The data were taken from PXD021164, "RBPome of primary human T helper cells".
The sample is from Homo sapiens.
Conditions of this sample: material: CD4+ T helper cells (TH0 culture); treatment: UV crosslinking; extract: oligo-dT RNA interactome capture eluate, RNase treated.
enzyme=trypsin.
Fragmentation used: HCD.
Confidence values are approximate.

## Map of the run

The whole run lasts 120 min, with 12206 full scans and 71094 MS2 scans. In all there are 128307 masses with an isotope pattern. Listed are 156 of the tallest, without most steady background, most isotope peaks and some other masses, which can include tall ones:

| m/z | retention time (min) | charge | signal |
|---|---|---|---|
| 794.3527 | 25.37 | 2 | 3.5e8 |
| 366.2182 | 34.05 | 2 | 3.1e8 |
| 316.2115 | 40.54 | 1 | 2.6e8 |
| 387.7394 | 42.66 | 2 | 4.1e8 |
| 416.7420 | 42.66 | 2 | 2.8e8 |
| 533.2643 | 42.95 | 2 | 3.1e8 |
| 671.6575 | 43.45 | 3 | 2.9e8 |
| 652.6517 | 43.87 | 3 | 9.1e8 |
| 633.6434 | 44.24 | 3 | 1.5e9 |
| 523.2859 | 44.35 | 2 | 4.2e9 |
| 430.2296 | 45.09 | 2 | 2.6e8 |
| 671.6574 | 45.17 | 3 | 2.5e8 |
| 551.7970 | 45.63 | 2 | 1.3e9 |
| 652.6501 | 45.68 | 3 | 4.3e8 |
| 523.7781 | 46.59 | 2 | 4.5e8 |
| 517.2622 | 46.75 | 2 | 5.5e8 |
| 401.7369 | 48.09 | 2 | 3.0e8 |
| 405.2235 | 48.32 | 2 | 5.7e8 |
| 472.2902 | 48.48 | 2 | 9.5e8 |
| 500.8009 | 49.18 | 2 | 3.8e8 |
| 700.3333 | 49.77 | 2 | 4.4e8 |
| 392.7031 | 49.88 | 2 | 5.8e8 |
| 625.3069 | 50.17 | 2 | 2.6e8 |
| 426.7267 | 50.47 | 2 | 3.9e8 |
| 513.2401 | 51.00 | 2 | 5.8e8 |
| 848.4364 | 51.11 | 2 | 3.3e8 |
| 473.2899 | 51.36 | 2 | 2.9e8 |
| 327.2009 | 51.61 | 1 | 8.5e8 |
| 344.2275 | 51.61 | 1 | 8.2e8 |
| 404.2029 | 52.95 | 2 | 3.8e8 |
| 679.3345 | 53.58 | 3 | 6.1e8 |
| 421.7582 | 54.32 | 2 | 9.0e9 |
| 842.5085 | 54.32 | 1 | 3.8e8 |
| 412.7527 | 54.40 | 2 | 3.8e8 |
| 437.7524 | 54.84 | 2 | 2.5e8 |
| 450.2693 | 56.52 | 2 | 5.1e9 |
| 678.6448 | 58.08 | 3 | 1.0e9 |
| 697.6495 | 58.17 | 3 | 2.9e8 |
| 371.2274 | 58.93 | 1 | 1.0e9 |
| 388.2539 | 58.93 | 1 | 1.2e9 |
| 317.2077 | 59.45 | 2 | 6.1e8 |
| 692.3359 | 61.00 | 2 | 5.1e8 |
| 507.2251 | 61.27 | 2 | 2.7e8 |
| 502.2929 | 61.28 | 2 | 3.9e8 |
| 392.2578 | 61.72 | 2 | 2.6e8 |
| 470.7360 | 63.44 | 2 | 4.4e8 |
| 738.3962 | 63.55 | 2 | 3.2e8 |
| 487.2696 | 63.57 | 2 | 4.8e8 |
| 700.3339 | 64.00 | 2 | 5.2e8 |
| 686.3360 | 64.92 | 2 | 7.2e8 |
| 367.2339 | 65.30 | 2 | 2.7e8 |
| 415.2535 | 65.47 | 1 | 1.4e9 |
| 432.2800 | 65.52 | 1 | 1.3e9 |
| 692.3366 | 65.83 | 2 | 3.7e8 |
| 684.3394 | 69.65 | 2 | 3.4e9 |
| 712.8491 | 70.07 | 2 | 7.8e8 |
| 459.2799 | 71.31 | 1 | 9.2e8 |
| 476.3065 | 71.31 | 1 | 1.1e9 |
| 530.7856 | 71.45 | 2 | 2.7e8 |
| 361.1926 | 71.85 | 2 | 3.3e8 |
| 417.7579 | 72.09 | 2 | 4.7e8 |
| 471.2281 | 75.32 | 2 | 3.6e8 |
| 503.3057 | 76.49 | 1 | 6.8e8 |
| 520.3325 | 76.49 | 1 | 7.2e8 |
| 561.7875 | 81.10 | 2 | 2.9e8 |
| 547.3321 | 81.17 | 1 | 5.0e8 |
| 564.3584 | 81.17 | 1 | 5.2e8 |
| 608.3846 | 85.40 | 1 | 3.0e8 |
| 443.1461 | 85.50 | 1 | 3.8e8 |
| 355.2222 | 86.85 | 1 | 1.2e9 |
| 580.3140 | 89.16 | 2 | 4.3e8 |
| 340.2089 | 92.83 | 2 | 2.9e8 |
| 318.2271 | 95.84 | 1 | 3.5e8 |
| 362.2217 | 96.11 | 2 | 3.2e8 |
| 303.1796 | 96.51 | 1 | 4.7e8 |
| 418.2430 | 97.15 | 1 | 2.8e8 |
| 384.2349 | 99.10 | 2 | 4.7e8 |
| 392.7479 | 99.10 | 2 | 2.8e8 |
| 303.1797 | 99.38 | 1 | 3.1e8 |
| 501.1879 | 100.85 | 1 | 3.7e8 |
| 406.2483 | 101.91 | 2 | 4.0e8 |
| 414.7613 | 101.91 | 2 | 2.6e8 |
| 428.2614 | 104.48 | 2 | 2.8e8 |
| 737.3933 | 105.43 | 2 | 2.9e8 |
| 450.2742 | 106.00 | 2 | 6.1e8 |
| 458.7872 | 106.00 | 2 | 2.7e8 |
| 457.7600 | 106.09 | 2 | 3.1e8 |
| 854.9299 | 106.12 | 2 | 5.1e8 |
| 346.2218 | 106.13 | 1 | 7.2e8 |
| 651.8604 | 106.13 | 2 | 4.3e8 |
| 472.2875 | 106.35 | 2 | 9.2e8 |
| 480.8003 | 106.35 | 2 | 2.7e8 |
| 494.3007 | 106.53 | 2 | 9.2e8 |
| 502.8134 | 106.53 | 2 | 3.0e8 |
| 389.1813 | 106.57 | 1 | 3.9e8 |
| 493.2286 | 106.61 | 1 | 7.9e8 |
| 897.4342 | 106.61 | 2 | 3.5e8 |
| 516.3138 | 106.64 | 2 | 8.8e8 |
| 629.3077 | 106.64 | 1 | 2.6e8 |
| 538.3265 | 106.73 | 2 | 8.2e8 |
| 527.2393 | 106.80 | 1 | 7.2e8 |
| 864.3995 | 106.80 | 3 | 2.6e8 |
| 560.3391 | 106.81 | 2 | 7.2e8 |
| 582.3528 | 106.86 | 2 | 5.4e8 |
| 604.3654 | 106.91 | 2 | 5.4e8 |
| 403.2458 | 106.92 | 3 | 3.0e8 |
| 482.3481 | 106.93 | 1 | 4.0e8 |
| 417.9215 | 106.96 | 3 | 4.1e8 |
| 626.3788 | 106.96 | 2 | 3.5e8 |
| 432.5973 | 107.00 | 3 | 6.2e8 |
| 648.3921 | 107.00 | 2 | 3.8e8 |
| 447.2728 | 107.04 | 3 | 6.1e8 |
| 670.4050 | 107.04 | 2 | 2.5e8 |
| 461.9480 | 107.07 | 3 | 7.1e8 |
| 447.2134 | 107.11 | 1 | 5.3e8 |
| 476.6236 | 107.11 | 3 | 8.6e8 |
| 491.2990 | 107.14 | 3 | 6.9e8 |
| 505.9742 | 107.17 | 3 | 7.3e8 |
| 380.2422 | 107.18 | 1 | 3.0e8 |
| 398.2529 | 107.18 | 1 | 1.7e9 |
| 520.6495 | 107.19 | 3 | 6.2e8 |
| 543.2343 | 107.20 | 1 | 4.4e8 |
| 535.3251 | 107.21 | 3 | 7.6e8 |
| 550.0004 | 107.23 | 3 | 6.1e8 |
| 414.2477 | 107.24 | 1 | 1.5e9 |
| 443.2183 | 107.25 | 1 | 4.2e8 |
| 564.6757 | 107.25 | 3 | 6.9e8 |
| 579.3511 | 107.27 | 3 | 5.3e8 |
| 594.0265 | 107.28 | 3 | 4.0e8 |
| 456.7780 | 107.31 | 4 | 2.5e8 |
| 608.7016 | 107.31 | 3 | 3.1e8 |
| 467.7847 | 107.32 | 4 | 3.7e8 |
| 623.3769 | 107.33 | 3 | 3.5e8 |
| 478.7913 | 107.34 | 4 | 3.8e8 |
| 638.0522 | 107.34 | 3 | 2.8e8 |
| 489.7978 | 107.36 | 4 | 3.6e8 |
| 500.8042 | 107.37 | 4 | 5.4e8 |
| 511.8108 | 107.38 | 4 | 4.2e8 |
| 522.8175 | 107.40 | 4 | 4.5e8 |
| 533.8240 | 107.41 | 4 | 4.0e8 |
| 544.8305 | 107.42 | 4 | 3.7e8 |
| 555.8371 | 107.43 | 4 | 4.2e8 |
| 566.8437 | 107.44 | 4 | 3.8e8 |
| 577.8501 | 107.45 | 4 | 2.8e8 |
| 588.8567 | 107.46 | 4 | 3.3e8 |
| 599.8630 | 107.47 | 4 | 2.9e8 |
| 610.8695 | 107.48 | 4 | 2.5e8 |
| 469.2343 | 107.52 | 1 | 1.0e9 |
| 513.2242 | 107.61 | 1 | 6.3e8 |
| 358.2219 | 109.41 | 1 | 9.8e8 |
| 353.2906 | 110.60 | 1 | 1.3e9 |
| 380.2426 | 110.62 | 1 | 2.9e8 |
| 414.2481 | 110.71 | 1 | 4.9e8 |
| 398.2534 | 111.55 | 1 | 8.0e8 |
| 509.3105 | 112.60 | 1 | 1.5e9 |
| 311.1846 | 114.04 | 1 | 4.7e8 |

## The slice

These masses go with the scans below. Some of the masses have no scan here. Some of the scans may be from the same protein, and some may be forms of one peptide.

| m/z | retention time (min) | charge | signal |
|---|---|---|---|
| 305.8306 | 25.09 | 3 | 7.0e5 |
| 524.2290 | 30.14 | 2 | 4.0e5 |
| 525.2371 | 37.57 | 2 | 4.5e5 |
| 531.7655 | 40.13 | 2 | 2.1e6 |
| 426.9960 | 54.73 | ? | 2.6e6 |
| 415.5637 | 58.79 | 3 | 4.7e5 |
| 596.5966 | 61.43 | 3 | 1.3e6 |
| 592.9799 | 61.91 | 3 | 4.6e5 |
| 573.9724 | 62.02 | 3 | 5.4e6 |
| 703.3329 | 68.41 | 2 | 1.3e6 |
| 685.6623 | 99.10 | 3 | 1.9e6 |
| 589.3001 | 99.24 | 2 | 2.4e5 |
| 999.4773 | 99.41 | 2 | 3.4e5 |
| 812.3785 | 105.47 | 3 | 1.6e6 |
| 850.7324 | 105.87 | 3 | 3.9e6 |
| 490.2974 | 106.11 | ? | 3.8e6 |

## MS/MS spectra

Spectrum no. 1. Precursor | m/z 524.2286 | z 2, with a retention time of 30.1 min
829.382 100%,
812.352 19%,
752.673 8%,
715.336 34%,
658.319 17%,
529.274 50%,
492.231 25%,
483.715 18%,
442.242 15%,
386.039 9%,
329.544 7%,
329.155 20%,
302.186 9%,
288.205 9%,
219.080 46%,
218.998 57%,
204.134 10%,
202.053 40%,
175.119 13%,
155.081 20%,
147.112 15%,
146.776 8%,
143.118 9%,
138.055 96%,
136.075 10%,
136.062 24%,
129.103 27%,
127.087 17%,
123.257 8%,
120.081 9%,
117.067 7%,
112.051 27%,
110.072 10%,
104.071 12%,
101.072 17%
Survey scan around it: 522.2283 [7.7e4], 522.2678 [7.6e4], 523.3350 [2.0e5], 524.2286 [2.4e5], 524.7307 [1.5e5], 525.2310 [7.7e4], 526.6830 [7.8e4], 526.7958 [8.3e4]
Possible identities: {"AM[Oxidation]NGESLD[Dehydrated]GR": "fairly confident, 85%"}
Source protein: RNA-binding protein 3 (RBM3, P98179)
Fragment matches: 175.119 -> y1, 329.155 -> y3, 442.242 -> y4, 529.274 -> y5, 658.319 -> y6, 715.336 -> y7, 829.382 -> y8, 219.080 -> b2, 812.352 -> y8-NH3, 155.081 -> b2-CH4SO, 492.231 -> parent-CH4SO^2+

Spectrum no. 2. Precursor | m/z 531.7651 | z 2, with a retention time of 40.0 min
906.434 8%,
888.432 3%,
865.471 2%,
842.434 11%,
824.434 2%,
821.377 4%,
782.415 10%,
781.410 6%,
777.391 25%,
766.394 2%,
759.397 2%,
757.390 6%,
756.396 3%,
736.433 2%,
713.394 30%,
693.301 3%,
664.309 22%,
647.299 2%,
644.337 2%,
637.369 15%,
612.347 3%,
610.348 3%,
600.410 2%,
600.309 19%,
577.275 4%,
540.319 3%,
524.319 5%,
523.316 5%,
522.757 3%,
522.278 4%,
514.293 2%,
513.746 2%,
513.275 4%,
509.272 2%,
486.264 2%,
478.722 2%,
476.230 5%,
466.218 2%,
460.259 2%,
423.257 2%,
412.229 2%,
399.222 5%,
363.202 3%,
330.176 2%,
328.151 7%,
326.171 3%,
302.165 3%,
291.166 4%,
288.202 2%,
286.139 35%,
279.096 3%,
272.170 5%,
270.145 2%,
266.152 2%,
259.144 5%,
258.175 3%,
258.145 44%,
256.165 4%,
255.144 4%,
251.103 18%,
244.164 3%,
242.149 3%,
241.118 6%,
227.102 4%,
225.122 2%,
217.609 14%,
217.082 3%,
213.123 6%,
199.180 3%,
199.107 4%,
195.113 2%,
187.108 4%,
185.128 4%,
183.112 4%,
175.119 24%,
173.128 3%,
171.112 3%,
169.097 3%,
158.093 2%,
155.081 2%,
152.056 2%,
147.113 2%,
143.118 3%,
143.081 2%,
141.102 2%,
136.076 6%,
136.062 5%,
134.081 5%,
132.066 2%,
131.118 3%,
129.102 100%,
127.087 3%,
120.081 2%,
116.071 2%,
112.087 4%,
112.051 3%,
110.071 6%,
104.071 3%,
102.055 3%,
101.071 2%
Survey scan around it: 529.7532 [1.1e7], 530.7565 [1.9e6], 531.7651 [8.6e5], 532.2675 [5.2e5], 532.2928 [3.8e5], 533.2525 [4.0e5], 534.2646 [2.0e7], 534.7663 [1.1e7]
Possible identities: {"[Carbamidomethyl]-VELSTGM[Oxidation]PR": "fairly confident, 85%"}
Source protein: Serine/arginine-rich splicing factor 7 (SRSF7, Q16629)
Fragment matches: 175.119 -> y1, 272.170 -> y2, 476.230 -> y4, 577.275 -> y5, 664.309 -> y6, 777.391 -> y7, 906.434 -> y8, 286.139 -> b2, 399.222 -> b3, 158.093 -> y1-NH3, 255.144 -> y2-NH3, 412.229 -> y4-CH4SO, 513.275 -> y5-CH4SO, 600.309 -> y6-CH4SO, 713.394 -> y7-CH4SO, 842.434 -> y8-CH4SO, 888.432 -> y8-H2O, 129.102 -> a1, 258.145 -> a2, 522.757 -> parent-H2O^2+, 102.055 -> imm. E, 112.087 -> imm. R-NH3

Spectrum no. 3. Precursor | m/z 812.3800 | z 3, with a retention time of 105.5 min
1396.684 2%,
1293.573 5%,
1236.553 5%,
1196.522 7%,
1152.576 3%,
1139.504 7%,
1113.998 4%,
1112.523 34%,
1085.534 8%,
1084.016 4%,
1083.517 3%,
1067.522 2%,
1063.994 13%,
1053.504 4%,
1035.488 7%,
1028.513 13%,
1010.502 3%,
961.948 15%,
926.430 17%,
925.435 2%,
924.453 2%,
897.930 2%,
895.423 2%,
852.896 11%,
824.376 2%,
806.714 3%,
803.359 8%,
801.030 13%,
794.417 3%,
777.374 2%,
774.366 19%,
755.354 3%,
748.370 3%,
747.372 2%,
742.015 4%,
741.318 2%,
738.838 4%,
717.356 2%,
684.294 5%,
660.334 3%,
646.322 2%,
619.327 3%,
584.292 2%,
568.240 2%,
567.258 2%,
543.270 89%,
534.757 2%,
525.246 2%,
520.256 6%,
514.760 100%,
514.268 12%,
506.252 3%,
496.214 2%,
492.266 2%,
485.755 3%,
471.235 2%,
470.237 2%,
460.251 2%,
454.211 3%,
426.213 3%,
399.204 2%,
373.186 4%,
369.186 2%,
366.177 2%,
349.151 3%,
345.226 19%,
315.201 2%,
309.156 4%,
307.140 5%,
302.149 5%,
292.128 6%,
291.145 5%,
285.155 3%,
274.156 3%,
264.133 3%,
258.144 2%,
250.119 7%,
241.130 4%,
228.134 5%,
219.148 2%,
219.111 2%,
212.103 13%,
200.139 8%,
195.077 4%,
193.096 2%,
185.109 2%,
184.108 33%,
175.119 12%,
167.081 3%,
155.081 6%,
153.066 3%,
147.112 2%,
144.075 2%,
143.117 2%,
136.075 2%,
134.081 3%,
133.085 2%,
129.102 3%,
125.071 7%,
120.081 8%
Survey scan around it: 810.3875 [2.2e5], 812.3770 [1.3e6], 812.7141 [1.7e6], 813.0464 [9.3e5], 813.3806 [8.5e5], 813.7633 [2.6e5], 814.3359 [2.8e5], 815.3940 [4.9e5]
Possible identities: {"NPPGFAFVEFEDPRDAE[Carbamidomethyl]DAVR": "tentative, 50%", "NPPGFAFVEFE[Carbamidomethyl]DPRDAEDAVR": "doubtful, 10%", "NPPGFAFVEFED[Carbamidomethyl]PRDAEDAVR": "doubtful, 5%"}
Too few site-determining ions to place the modification firmly.
Source protein: Serine/arginine-rich splicing factor 7 (SRSF7, Q16629), if the peptide is right
Fragment matches (top candidate): 175.119 -> y1, 345.226 -> y3, 460.251 -> y4, 646.322 -> y5, 717.356 -> y6, 1085.534 -> y9, 543.270 -> y9^2+, 738.838 -> y12^2+, 803.359 -> y13^2+, 852.896 -> y14^2+, 926.430 -> y15^2+, 961.948 -> y16^2+, 1035.488 -> y17^2+, 1063.994 -> y18^2+, 1112.523 -> y19^2+, 742.015 -> y19^3+, 774.366 -> y20^3+, 212.103 -> b2, 309.156 -> b3, 366.177 -> b4, 895.423 -> b16^2+, 1067.522 -> y9-H2O, 534.757 -> y9-NH3^2+, 195.077 -> b2-NH3, 291.145 -> b3-H2O, 292.128 -> b3-NH3, 349.151 -> b4-NH3, 496.214 -> b5-NH3, 567.258 -> b6-NH3, 184.108 -> a2, 806.714 -> parent-NH3^3+, 155.081 -> internal PG, 219.111 -> internal FA, 302.149 -> internal PGF, 369.186 -> internal DPR, 373.186 -> internal PGFA, 399.204 -> internal PPGF, 470.237 -> internal PPGFA, 520.256 -> internal PGFAF, 619.327 -> internal PGFAFV, 741.318 -> internal PRDAE[Carbamidomethyl]D, 120.081 -> imm. F, 185.109 -> a2 isotope

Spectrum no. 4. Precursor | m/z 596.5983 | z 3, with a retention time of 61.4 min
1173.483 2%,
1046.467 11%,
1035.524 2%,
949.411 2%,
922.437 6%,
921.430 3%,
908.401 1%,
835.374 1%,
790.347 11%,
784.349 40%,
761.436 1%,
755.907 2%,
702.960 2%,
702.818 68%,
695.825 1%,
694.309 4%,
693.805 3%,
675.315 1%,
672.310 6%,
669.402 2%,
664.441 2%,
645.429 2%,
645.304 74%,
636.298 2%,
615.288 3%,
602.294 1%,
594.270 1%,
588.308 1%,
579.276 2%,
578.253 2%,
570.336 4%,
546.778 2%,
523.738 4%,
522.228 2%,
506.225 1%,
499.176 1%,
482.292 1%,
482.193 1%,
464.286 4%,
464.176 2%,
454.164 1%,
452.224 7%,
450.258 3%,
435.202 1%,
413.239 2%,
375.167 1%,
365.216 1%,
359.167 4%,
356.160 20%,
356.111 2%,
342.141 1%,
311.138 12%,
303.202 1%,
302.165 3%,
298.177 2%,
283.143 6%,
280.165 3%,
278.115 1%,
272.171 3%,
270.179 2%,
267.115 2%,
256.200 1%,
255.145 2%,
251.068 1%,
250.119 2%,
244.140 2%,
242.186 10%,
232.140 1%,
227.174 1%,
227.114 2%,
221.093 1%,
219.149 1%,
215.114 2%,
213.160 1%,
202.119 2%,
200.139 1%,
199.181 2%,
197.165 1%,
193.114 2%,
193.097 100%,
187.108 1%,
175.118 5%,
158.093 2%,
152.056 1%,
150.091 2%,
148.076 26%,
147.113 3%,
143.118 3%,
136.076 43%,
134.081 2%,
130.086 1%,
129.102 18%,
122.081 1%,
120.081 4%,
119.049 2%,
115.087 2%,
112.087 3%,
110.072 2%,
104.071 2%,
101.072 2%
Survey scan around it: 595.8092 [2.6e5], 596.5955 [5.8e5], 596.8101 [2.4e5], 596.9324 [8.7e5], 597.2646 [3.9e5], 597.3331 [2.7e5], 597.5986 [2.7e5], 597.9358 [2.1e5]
Possible identities: {"[Carbamidomethyl]-YYDSRPGGYGYGYGR": "fairly confident, 90%"}
Source protein: RNA-binding protein 3 (RBM3, P98179)
Fragment matches: 175.118 -> y1, 232.140 -> y2, 452.224 -> y4, 615.288 -> y5, 672.310 -> y6, 835.374 -> y7, 949.411 -> y9, 1046.467 -> y10, 523.738 -> y10^2+, 645.304 -> y12^2+, 702.818 -> y13^2+, 784.349 -> y14^2+, 221.093 -> b1, 499.176 -> b3, 1173.483 -> b10, 158.093 -> y1-NH3, 215.114 -> y2-NH3, 435.202 -> y4-NH3, 636.298 -> y12-H2O^2+, 693.805 -> y13-H2O^2+, 694.309 -> y13-NH3^2+, 193.097 -> a1, 356.160 -> a2, 244.140 -> internal SR, 278.115 -> internal GGY, 359.167 -> internal DSR, 375.167 -> internal PGGY, 522.228 -> internal YDSR, 112.087 -> imm. R-NH3, 136.076 -> imm. Y

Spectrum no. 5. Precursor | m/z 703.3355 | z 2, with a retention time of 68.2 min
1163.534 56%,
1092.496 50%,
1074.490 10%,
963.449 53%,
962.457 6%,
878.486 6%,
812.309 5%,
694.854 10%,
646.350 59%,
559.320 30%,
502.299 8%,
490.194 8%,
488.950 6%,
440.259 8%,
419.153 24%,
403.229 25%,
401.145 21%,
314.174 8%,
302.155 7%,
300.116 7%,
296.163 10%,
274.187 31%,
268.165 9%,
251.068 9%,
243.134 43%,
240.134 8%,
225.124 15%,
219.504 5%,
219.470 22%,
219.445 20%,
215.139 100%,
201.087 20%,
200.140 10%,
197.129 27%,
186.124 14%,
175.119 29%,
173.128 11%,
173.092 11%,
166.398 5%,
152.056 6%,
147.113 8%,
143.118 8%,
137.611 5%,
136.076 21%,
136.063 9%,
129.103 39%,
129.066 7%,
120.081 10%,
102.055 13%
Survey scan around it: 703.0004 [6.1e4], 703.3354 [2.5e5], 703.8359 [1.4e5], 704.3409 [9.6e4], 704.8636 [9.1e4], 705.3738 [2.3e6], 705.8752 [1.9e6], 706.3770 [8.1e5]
Possible identities: {"ELAED[Dehydrated]GYSGVEVR": "fairly confident, 85%"}
Source protein: Small ribosomal subunit protein uS3 (RPS3, P23396)
Fragment matches: 175.119 -> y1, 274.187 -> y2, 403.229 -> y3, 502.299 -> y4, 559.320 -> y5, 646.350 -> y6, 963.449 -> y9, 1092.496 -> y10, 1163.534 -> y11, 243.134 -> b2, 314.174 -> b3, 1074.490 -> y10-H2O, 225.124 -> b2-H2O, 296.163 -> b3-H2O, 102.055 -> a1, 215.139 -> a2, 173.092 -> internal AE-CO, 201.087 -> internal AE, 136.076 -> imm. Y

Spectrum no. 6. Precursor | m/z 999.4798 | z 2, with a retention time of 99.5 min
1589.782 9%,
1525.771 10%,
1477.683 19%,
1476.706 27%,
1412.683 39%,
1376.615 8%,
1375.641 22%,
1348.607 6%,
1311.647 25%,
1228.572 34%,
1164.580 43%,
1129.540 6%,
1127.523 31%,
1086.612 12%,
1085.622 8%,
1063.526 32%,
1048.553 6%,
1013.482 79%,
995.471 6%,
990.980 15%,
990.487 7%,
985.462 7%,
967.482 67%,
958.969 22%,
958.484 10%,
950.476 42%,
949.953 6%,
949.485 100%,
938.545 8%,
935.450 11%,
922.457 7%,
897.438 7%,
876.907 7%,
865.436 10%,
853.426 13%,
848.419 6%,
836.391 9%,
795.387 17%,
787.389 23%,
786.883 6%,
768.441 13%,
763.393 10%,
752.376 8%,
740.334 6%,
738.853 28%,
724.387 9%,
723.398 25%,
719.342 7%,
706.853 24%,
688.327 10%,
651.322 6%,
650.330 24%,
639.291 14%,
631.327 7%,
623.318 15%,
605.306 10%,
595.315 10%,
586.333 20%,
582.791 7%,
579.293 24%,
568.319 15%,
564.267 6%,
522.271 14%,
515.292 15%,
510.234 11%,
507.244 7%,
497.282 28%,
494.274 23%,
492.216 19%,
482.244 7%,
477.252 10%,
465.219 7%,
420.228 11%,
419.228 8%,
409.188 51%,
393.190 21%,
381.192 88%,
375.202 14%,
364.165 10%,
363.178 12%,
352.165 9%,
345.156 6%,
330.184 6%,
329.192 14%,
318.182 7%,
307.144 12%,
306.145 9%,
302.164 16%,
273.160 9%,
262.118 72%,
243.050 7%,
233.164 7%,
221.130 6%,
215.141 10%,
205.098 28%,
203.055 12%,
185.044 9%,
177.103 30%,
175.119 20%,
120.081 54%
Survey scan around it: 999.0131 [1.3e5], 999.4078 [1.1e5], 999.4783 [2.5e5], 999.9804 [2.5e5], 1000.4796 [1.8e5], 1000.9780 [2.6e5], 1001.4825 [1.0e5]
Possible identities: {"GFGFITFTNPEHASVAM[Oxidation]R": "confident, 99%"}
Source protein: RNA-binding protein 3 (RBM3, P98179)
Fragment matches: 175.119 -> y1, 393.190 -> y3, 579.293 -> y5, 650.330 -> y6, 787.389 -> y7, 1013.482 -> y9, 507.244 -> y9^2+, 1127.523 -> y10, 564.267 -> y10^2+, 1228.572 -> y11, 1375.641 -> y12, 688.327 -> y12^2+, 1476.706 -> y13, 738.853 -> y13^2+, 1589.782 -> y14, 795.387 -> y14^2+, 897.438 -> y16^2+, 205.098 -> b2, 262.118 -> b3, 409.188 -> b4, 522.271 -> b5, 623.318 -> b6, 329.192 -> y3-CH4SO, 515.292 -> y5-CH4SO, 586.333 -> y6-CH4SO, 949.485 -> y9-CH4SO, 995.471 -> y9-H2O, 1063.526 -> y10-CH4SO, 1164.580 -> y11-CH4SO, 1311.647 -> y12-CH4SO, 706.853 -> y13-CH4SO^2+, 1525.771 -> y14-CH4SO, 763.393 -> y14-CH4SO^2+, 786.883 -> y14-NH3^2+, 865.436 -> y16-CH4SO^2+, 605.306 -> b6-H2O, 752.376 -> b7-H2O, 853.426 -> b8-H2O, 967.482 -> b9-H2O, 177.103 -> a2, 381.192 -> a4, 494.274 -> a5, 990.487 -> parent-H2O^2+, 990.980 -> parent-NH3^2+, 215.141 -> internal IT, 318.182 -> internal GFI, 352.165 -> internal FGF, 419.228 -> internal GFIT, 120.081 -> imm. F

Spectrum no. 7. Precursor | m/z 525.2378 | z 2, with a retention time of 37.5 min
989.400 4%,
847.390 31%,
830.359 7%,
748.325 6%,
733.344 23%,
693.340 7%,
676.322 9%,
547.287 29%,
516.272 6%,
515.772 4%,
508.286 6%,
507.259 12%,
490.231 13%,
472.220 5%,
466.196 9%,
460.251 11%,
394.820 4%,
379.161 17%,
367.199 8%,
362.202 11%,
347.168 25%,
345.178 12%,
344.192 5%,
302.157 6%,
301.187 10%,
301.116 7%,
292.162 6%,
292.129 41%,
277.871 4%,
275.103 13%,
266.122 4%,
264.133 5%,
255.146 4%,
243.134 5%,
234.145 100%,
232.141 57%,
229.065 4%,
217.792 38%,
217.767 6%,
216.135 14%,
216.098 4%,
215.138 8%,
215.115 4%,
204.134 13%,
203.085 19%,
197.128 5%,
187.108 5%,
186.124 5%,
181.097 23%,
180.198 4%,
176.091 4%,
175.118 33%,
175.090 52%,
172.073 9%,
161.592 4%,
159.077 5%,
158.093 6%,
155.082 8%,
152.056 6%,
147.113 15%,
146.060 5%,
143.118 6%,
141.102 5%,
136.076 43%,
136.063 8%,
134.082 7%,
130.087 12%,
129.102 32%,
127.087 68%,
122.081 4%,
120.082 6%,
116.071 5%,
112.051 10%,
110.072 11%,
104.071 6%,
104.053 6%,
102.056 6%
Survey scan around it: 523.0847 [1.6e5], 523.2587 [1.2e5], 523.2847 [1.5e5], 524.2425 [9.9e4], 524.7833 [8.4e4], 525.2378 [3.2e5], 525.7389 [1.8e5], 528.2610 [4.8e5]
Possible identities: {"AMNGESLDGR": "confident, 99%"}
Source protein: RNA-binding protein 3 (RBM3, P98179)
Fragment matches: 175.118 -> y1, 232.141 -> y2, 347.168 -> y3, 460.251 -> y4, 547.287 -> y5, 676.322 -> y6, 733.344 -> y7, 847.390 -> y8, 203.085 -> b2, 158.093 -> y1-NH3, 215.115 -> y2-NH3, 830.359 -> y8-NH3, 175.090 -> a2, 301.116 -> internal NGE, 102.056 -> imm. E, 104.053 -> imm. M

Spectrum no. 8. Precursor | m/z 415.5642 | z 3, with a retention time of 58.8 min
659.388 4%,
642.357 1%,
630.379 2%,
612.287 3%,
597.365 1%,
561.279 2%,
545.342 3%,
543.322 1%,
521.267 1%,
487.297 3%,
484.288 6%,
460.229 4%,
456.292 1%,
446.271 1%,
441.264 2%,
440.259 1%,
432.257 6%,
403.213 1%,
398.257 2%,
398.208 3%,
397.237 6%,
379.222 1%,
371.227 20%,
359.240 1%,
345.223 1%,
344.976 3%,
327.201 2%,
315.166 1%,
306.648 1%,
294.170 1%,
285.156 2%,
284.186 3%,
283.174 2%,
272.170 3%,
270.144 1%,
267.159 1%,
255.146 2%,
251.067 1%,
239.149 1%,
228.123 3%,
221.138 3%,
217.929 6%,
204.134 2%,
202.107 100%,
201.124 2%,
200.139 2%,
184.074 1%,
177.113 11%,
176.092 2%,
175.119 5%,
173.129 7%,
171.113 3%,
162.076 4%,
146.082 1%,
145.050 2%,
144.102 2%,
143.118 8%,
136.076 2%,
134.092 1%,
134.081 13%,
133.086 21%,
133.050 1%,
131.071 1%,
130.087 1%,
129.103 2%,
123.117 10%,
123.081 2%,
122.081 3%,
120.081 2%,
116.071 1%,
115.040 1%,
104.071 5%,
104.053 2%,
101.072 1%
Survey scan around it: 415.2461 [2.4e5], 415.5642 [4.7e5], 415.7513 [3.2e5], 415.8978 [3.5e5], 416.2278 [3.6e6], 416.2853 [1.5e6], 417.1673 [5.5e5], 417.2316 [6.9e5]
Possible identities: {"VRVELSTGMPR": "confident, 99%"}
Source protein: Serine/arginine-rich splicing factor 7 (SRSF7, Q16629)
Fragment matches: 175.119 -> y1, 272.170 -> y2, 403.213 -> y3, 202.107 -> y3^2+, 460.229 -> y4, 561.279 -> y5, 484.288 -> b4, 597.365 -> b5, 255.146 -> y2-NH3, 239.149 -> b2-NH3, 120.081 -> b2-NH3^2+, 456.292 -> a4, 104.053 -> imm. M

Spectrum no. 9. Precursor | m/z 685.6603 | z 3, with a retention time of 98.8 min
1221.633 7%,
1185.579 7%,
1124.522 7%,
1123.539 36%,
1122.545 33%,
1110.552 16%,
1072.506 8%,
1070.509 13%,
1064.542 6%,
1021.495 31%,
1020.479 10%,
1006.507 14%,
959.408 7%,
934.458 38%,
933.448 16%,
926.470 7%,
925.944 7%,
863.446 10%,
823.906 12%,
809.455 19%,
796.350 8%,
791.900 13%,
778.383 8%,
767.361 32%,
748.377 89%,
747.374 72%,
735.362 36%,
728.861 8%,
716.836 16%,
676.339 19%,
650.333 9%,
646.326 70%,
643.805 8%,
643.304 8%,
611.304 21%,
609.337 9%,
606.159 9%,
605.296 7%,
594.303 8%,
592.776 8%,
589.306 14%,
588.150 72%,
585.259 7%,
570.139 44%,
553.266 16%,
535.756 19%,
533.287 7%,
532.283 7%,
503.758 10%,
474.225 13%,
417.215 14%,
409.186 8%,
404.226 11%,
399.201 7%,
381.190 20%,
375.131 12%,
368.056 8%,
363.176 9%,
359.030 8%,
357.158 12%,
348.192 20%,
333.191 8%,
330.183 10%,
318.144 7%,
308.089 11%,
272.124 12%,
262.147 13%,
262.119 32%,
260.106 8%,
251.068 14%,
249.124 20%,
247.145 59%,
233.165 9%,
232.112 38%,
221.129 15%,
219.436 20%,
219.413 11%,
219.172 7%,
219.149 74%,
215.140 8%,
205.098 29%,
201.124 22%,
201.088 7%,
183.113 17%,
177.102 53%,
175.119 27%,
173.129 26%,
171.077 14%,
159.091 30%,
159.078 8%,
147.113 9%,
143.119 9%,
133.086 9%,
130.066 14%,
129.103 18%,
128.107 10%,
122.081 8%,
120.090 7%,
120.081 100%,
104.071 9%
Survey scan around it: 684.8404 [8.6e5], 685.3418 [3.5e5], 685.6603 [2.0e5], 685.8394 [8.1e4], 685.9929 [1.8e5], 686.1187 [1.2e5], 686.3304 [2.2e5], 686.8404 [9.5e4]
Compared with scan 6, the neutral mass is about 57.01 Da heavier. Shared peaks include that scan's b2, b3, b4, y1 and y6. Shifted by that mass, divided by the ion's charge: that scan's y9 to 1070.509, y9^2+ to 535.756, y10^2+ to 592.776, y12^2+ to 716.836, y13^2+ to 767.361.
Possible identities: {"GFGFITFTNPEH[Carbamidomethyl]ASVAM[Oxidation]R": "tentative, 55%", "GFGFITFTNPE[Carbamidomethyl]HASVAM[Oxidation]R": "doubtful, 20%"}
Too few site-determining ions to place the modification firmly.
Source protein: RNA-binding protein 3 (RBM3, P98179), if the peptide is right
Fragment matches (top candidate): 175.119 -> y1, 650.333 -> y6, 1070.509 -> y9, 535.756 -> y9^2+, 592.776 -> y10^2+, 643.304 -> y11^2+, 716.836 -> y12^2+, 767.361 -> y13^2+, 823.906 -> y14^2+, 925.944 -> y16^2+, 205.098 -> b2, 262.119 -> b3, 409.186 -> b4, 1006.507 -> y9-CH4SO, 503.758 -> y9-CH4SO^2+, 611.304 -> y11-CH4SO^2+, 735.362 -> y13-CH4SO^2+, 791.900 -> y14-CH4SO^2+, 177.102 -> a2, 381.190 -> a4, 120.081 -> imm. F, 643.805 -> y11^2+ isotope

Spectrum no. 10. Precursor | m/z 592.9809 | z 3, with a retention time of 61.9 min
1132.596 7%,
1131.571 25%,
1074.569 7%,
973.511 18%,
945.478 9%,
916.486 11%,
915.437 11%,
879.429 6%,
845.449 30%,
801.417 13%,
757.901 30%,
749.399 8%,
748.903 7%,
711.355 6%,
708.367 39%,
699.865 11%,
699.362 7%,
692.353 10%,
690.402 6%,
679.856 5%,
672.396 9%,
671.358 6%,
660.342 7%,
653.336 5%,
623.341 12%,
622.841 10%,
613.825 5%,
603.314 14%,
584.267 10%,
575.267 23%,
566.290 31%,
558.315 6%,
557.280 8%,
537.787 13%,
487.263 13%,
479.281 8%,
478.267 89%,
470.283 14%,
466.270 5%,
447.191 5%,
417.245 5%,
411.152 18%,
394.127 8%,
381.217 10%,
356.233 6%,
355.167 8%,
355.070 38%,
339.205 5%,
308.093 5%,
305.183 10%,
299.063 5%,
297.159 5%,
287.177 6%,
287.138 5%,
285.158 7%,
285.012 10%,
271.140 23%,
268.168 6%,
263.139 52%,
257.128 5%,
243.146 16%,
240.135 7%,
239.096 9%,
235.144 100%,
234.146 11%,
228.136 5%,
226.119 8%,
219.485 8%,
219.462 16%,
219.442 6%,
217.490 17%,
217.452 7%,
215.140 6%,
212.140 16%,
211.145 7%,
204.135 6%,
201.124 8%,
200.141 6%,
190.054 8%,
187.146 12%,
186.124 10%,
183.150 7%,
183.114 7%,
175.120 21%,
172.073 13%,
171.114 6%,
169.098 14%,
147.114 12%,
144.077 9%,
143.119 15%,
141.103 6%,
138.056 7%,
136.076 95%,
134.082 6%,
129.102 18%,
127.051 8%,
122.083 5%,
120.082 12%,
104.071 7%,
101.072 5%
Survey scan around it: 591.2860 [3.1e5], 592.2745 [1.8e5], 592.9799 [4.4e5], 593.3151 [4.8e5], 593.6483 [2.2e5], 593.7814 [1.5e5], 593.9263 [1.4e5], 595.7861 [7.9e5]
Possible identities: {"VYVGNLGTGAGKGE[Carbamidomethyl]LER": "leaning, 70%", "VYVGNLGTGAGK[Carbamidomethyl]GELER": "doubtful, 15%"}
Too few site-determining ions to place the modification firmly.
Source protein: Serine/arginine-rich splicing factor 7 (SRSF7, Q16629)
Fragment matches (top candidate): 175.120 -> y1, 417.245 -> y3, 603.314 -> y4, 660.342 -> y5, 845.449 -> y7, 916.486 -> y8, 973.511 -> y9, 487.263 -> y9^2+, 1074.569 -> y10, 537.787 -> y10^2+, 1131.571 -> y11, 566.290 -> y11^2+, 622.841 -> y12^2+, 679.856 -> y13^2+, 708.367 -> y14^2+, 757.901 -> y15^2+, 263.139 -> b2, 287.138 -> y2-NH3, 557.280 -> y11-H2O^2+, 613.825 -> y12-H2O^2+, 699.362 -> y14-H2O^2+, 699.865 -> y14-NH3^2+, 748.903 -> y15-H2O^2+, 749.399 -> y15-NH3^2+, 235.144 -> a2, 143.119 -> internal LG-CO, 144.077 -> internal GN-CO, 171.114 -> internal LG, 172.073 -> internal GN, 186.124 -> internal GK, 200.141 -> internal NL-CO, 228.136 -> internal NL, 243.146 -> internal GKG, 271.140 -> internal VGN, 285.158 -> internal GNL, 136.076 -> imm. Y, 623.341 -> y12^2+ isotope

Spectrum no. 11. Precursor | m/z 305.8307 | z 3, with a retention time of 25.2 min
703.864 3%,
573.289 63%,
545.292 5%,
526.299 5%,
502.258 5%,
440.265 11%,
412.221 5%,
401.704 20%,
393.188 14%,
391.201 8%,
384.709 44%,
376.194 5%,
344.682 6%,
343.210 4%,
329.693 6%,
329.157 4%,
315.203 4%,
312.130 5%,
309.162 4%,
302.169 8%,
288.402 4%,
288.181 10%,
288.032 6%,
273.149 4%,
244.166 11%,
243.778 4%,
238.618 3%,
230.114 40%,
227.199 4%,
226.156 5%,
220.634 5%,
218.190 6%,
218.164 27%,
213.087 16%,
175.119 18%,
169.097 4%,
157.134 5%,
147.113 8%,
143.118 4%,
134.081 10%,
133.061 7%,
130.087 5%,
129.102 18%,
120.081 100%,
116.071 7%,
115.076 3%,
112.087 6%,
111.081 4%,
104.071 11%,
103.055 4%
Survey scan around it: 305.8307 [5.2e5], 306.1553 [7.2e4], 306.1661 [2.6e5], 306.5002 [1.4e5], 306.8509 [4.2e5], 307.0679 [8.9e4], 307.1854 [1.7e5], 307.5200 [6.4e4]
Possible identities: {"FD[Carbamidomethyl]RPPAR": "doubtful, 25%"}
Source protein: Serine/arginine-rich splicing factor 7 (SRSF7, Q16629), if the peptide is right
Fragment matches: 175.119 -> y1, 343.210 -> y3, 440.265 -> y4, 220.634 -> y4^2+, 384.709 -> y6^2+, 238.618 -> b3^2+, 573.289 -> b4, 376.194 -> y6-NH3^2+, 169.097 -> internal PA, 329.157 -> internal D[Carbamidomethyl]R, 112.087 -> imm. R-NH3, 120.081 -> imm. F

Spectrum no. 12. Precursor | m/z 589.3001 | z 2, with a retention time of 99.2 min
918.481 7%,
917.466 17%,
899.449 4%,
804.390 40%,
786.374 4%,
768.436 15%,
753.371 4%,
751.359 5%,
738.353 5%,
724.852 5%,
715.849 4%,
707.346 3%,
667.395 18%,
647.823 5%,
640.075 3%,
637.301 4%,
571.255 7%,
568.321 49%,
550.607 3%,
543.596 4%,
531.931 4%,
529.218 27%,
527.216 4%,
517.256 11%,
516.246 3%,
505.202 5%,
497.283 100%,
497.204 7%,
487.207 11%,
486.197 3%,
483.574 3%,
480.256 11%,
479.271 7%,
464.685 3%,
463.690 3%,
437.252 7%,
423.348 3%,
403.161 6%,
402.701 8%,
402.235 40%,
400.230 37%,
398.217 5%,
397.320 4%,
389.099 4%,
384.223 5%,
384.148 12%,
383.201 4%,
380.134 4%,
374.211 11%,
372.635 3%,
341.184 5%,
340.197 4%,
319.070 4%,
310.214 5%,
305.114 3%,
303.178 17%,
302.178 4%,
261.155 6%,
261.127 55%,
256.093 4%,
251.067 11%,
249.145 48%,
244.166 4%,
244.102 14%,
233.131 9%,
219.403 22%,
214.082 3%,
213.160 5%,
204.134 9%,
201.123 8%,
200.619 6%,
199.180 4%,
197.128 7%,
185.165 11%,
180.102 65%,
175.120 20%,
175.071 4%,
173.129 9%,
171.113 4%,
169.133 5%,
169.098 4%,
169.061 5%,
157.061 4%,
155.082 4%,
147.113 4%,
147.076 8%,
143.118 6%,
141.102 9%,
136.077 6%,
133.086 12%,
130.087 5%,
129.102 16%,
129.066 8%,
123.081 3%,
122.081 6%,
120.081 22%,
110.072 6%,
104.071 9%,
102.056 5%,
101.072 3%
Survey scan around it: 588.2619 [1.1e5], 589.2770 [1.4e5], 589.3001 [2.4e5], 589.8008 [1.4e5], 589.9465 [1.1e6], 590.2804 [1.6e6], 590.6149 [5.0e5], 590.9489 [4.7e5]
Possible identities: {"IM[Oxidation]LPW[Trp->Kynurenin]DPTGK": "fairly confident, 90%"}
Source protein: Small ribosomal subunit protein uS3 (RPS3, P23396)
Fragment matches: 147.113 -> y1, 204.134 -> y2, 402.235 -> y4, 517.256 -> y5, 707.346 -> y6, 804.390 -> y7, 402.701 -> y7^2+, 917.466 -> y8, 261.127 -> b2, 374.211 -> b3, 129.102 -> y1-H2O, 130.087 -> y1-NH3, 384.223 -> y4-H2O, 786.374 -> y7-H2O, 197.128 -> b2-CH4SO, 310.214 -> b3-CH4SO, 233.131 -> a2, 403.161 -> internal PW[Trp->Kynurenin]D, 516.246 -> internal LPW[Trp->Kynurenin]D

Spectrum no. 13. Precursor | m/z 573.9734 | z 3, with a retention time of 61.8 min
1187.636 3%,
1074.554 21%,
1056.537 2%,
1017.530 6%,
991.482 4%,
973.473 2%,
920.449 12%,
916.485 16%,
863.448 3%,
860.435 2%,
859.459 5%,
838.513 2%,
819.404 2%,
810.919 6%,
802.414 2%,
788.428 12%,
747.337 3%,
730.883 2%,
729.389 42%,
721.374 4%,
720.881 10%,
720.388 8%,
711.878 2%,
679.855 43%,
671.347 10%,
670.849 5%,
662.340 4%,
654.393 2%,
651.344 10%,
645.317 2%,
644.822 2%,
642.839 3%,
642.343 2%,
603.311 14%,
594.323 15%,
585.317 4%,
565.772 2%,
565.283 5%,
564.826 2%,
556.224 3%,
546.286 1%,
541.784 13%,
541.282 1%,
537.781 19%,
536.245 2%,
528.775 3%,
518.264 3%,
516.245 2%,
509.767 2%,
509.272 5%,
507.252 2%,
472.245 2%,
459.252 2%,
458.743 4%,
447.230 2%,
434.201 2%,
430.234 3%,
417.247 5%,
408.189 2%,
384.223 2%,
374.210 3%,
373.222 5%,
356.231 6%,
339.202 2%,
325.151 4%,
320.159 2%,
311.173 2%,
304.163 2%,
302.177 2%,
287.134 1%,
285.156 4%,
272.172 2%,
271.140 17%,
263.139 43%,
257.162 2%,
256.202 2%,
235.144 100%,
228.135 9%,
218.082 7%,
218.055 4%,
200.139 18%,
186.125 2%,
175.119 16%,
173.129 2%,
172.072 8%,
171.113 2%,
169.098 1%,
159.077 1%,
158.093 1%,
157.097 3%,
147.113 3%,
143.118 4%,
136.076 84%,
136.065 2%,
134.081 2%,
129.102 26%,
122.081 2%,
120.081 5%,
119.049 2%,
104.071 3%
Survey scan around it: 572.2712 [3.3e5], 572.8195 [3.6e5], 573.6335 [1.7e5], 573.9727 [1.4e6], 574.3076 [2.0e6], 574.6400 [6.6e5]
Possible identities: {"VYVGNLGTGAGKGELER": "confident, 99%"}
Source protein: Serine/arginine-rich splicing factor 7 (SRSF7, Q16629)
Fragment matches: 175.119 -> y1, 304.163 -> y2, 417.247 -> y3, 546.286 -> y4, 603.311 -> y5, 788.428 -> y7, 859.459 -> y8, 430.234 -> y8^2+, 916.485 -> y9, 458.743 -> y9^2+, 1017.530 -> y10, 509.272 -> y10^2+, 1074.554 -> y11, 537.781 -> y11^2+, 1187.636 -> y12, 594.323 -> y12^2+, 651.344 -> y13^2+, 679.855 -> y14^2+, 729.389 -> y15^2+, 810.919 -> y16^2+, 263.139 -> b2, 158.093 -> y1-NH3, 287.134 -> y2-NH3, 1056.537 -> y11-H2O, 528.775 -> y11-H2O^2+, 585.317 -> y12-H2O^2+, 642.343 -> y13-H2O^2+, 670.849 -> y14-H2O^2+, 671.347 -> y14-NH3^2+, 720.388 -> y15-H2O^2+, 720.881 -> y15-NH3^2+, 802.414 -> y16-NH3^2+, 516.245 -> b5-NH3, 235.144 -> a2, 129.102 -> internal VG-CO, 143.118 -> internal LG-CO, 157.097 -> internal VG, 159.077 -> internal GT, 171.113 -> internal LG, 172.072 -> internal GN, 186.125 -> internal GK, 200.139 -> internal NL-CO, 228.135 -> internal NL, 257.162 -> internal AGK, 271.140 -> internal VGN, 285.156 -> internal GNL, 320.159 -> internal YVG, 384.223 -> internal VGNL, 434.201 -> internal YVGN, 136.076 -> imm. Y

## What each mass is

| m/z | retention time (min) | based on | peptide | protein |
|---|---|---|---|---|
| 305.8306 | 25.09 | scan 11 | FD[Carbamidomethyl]RPPAR (only a guess) | SRSF7, if the peptide is right |
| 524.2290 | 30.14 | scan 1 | AM[Oxidation]NGESLD[Dehydrated]GR | RBM3 |
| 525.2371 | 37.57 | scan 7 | AMNGESLDGR | RBM3 |
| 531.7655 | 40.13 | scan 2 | [Carbamidomethyl]-VELSTGM[Oxidation]PR | SRSF7 |
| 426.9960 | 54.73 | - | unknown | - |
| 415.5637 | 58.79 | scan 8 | VRVELSTGMPR | SRSF7 |
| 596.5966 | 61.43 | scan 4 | [Carbamidomethyl]-YYDSRPGGYGYGYGR | RBM3 |
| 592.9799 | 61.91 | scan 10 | VYVGNLGTGAGKGE[Carbamidomethyl]LER (site uncertain) | SRSF7 |
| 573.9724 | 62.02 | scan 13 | VYVGNLGTGAGKGELER | SRSF7 |
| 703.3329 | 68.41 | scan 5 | ELAED[Dehydrated]GYSGVEVR | RPS3 |
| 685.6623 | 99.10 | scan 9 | GFGFITFTNPEH[Carbamidomethyl]ASVAM[Oxidation]R (uncertain) | RBM3, if the peptide is right |
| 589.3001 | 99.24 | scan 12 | IM[Oxidation]LPW[Trp->Kynurenin]DPTGK | RPS3 |
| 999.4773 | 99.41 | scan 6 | GFGFITFTNPEHASVAM[Oxidation]R | RBM3 |
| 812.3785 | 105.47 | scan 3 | NPPGFAFVEFEDPRDAE[Carbamidomethyl]DAVR (only a guess) | SRSF7, if the peptide is right |
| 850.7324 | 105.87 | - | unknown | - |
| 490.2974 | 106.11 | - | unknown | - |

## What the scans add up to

- Scans 1, 4, 6 and 7: 3 peptides of RNA-binding protein 3 (RBM3, P98179). These scans cover residues 48-75 and 117-131 of its 157 residues. Scan 9 may belong here too.
- Scans 2, 8, 10 and 13: 3 peptides of Serine/arginine-rich splicing factor 7 (SRSF7, Q16629). These scans cover residues 13-29 and 77-87 of its 238 residues. Scans 3 and 11 may belong here too.
- Scans 5 and 12: 2 peptides of Small ribosomal subunit protein uS3 (RPS3, P23396). These scans cover residues 28-40 and 188-197 of its 243 residues.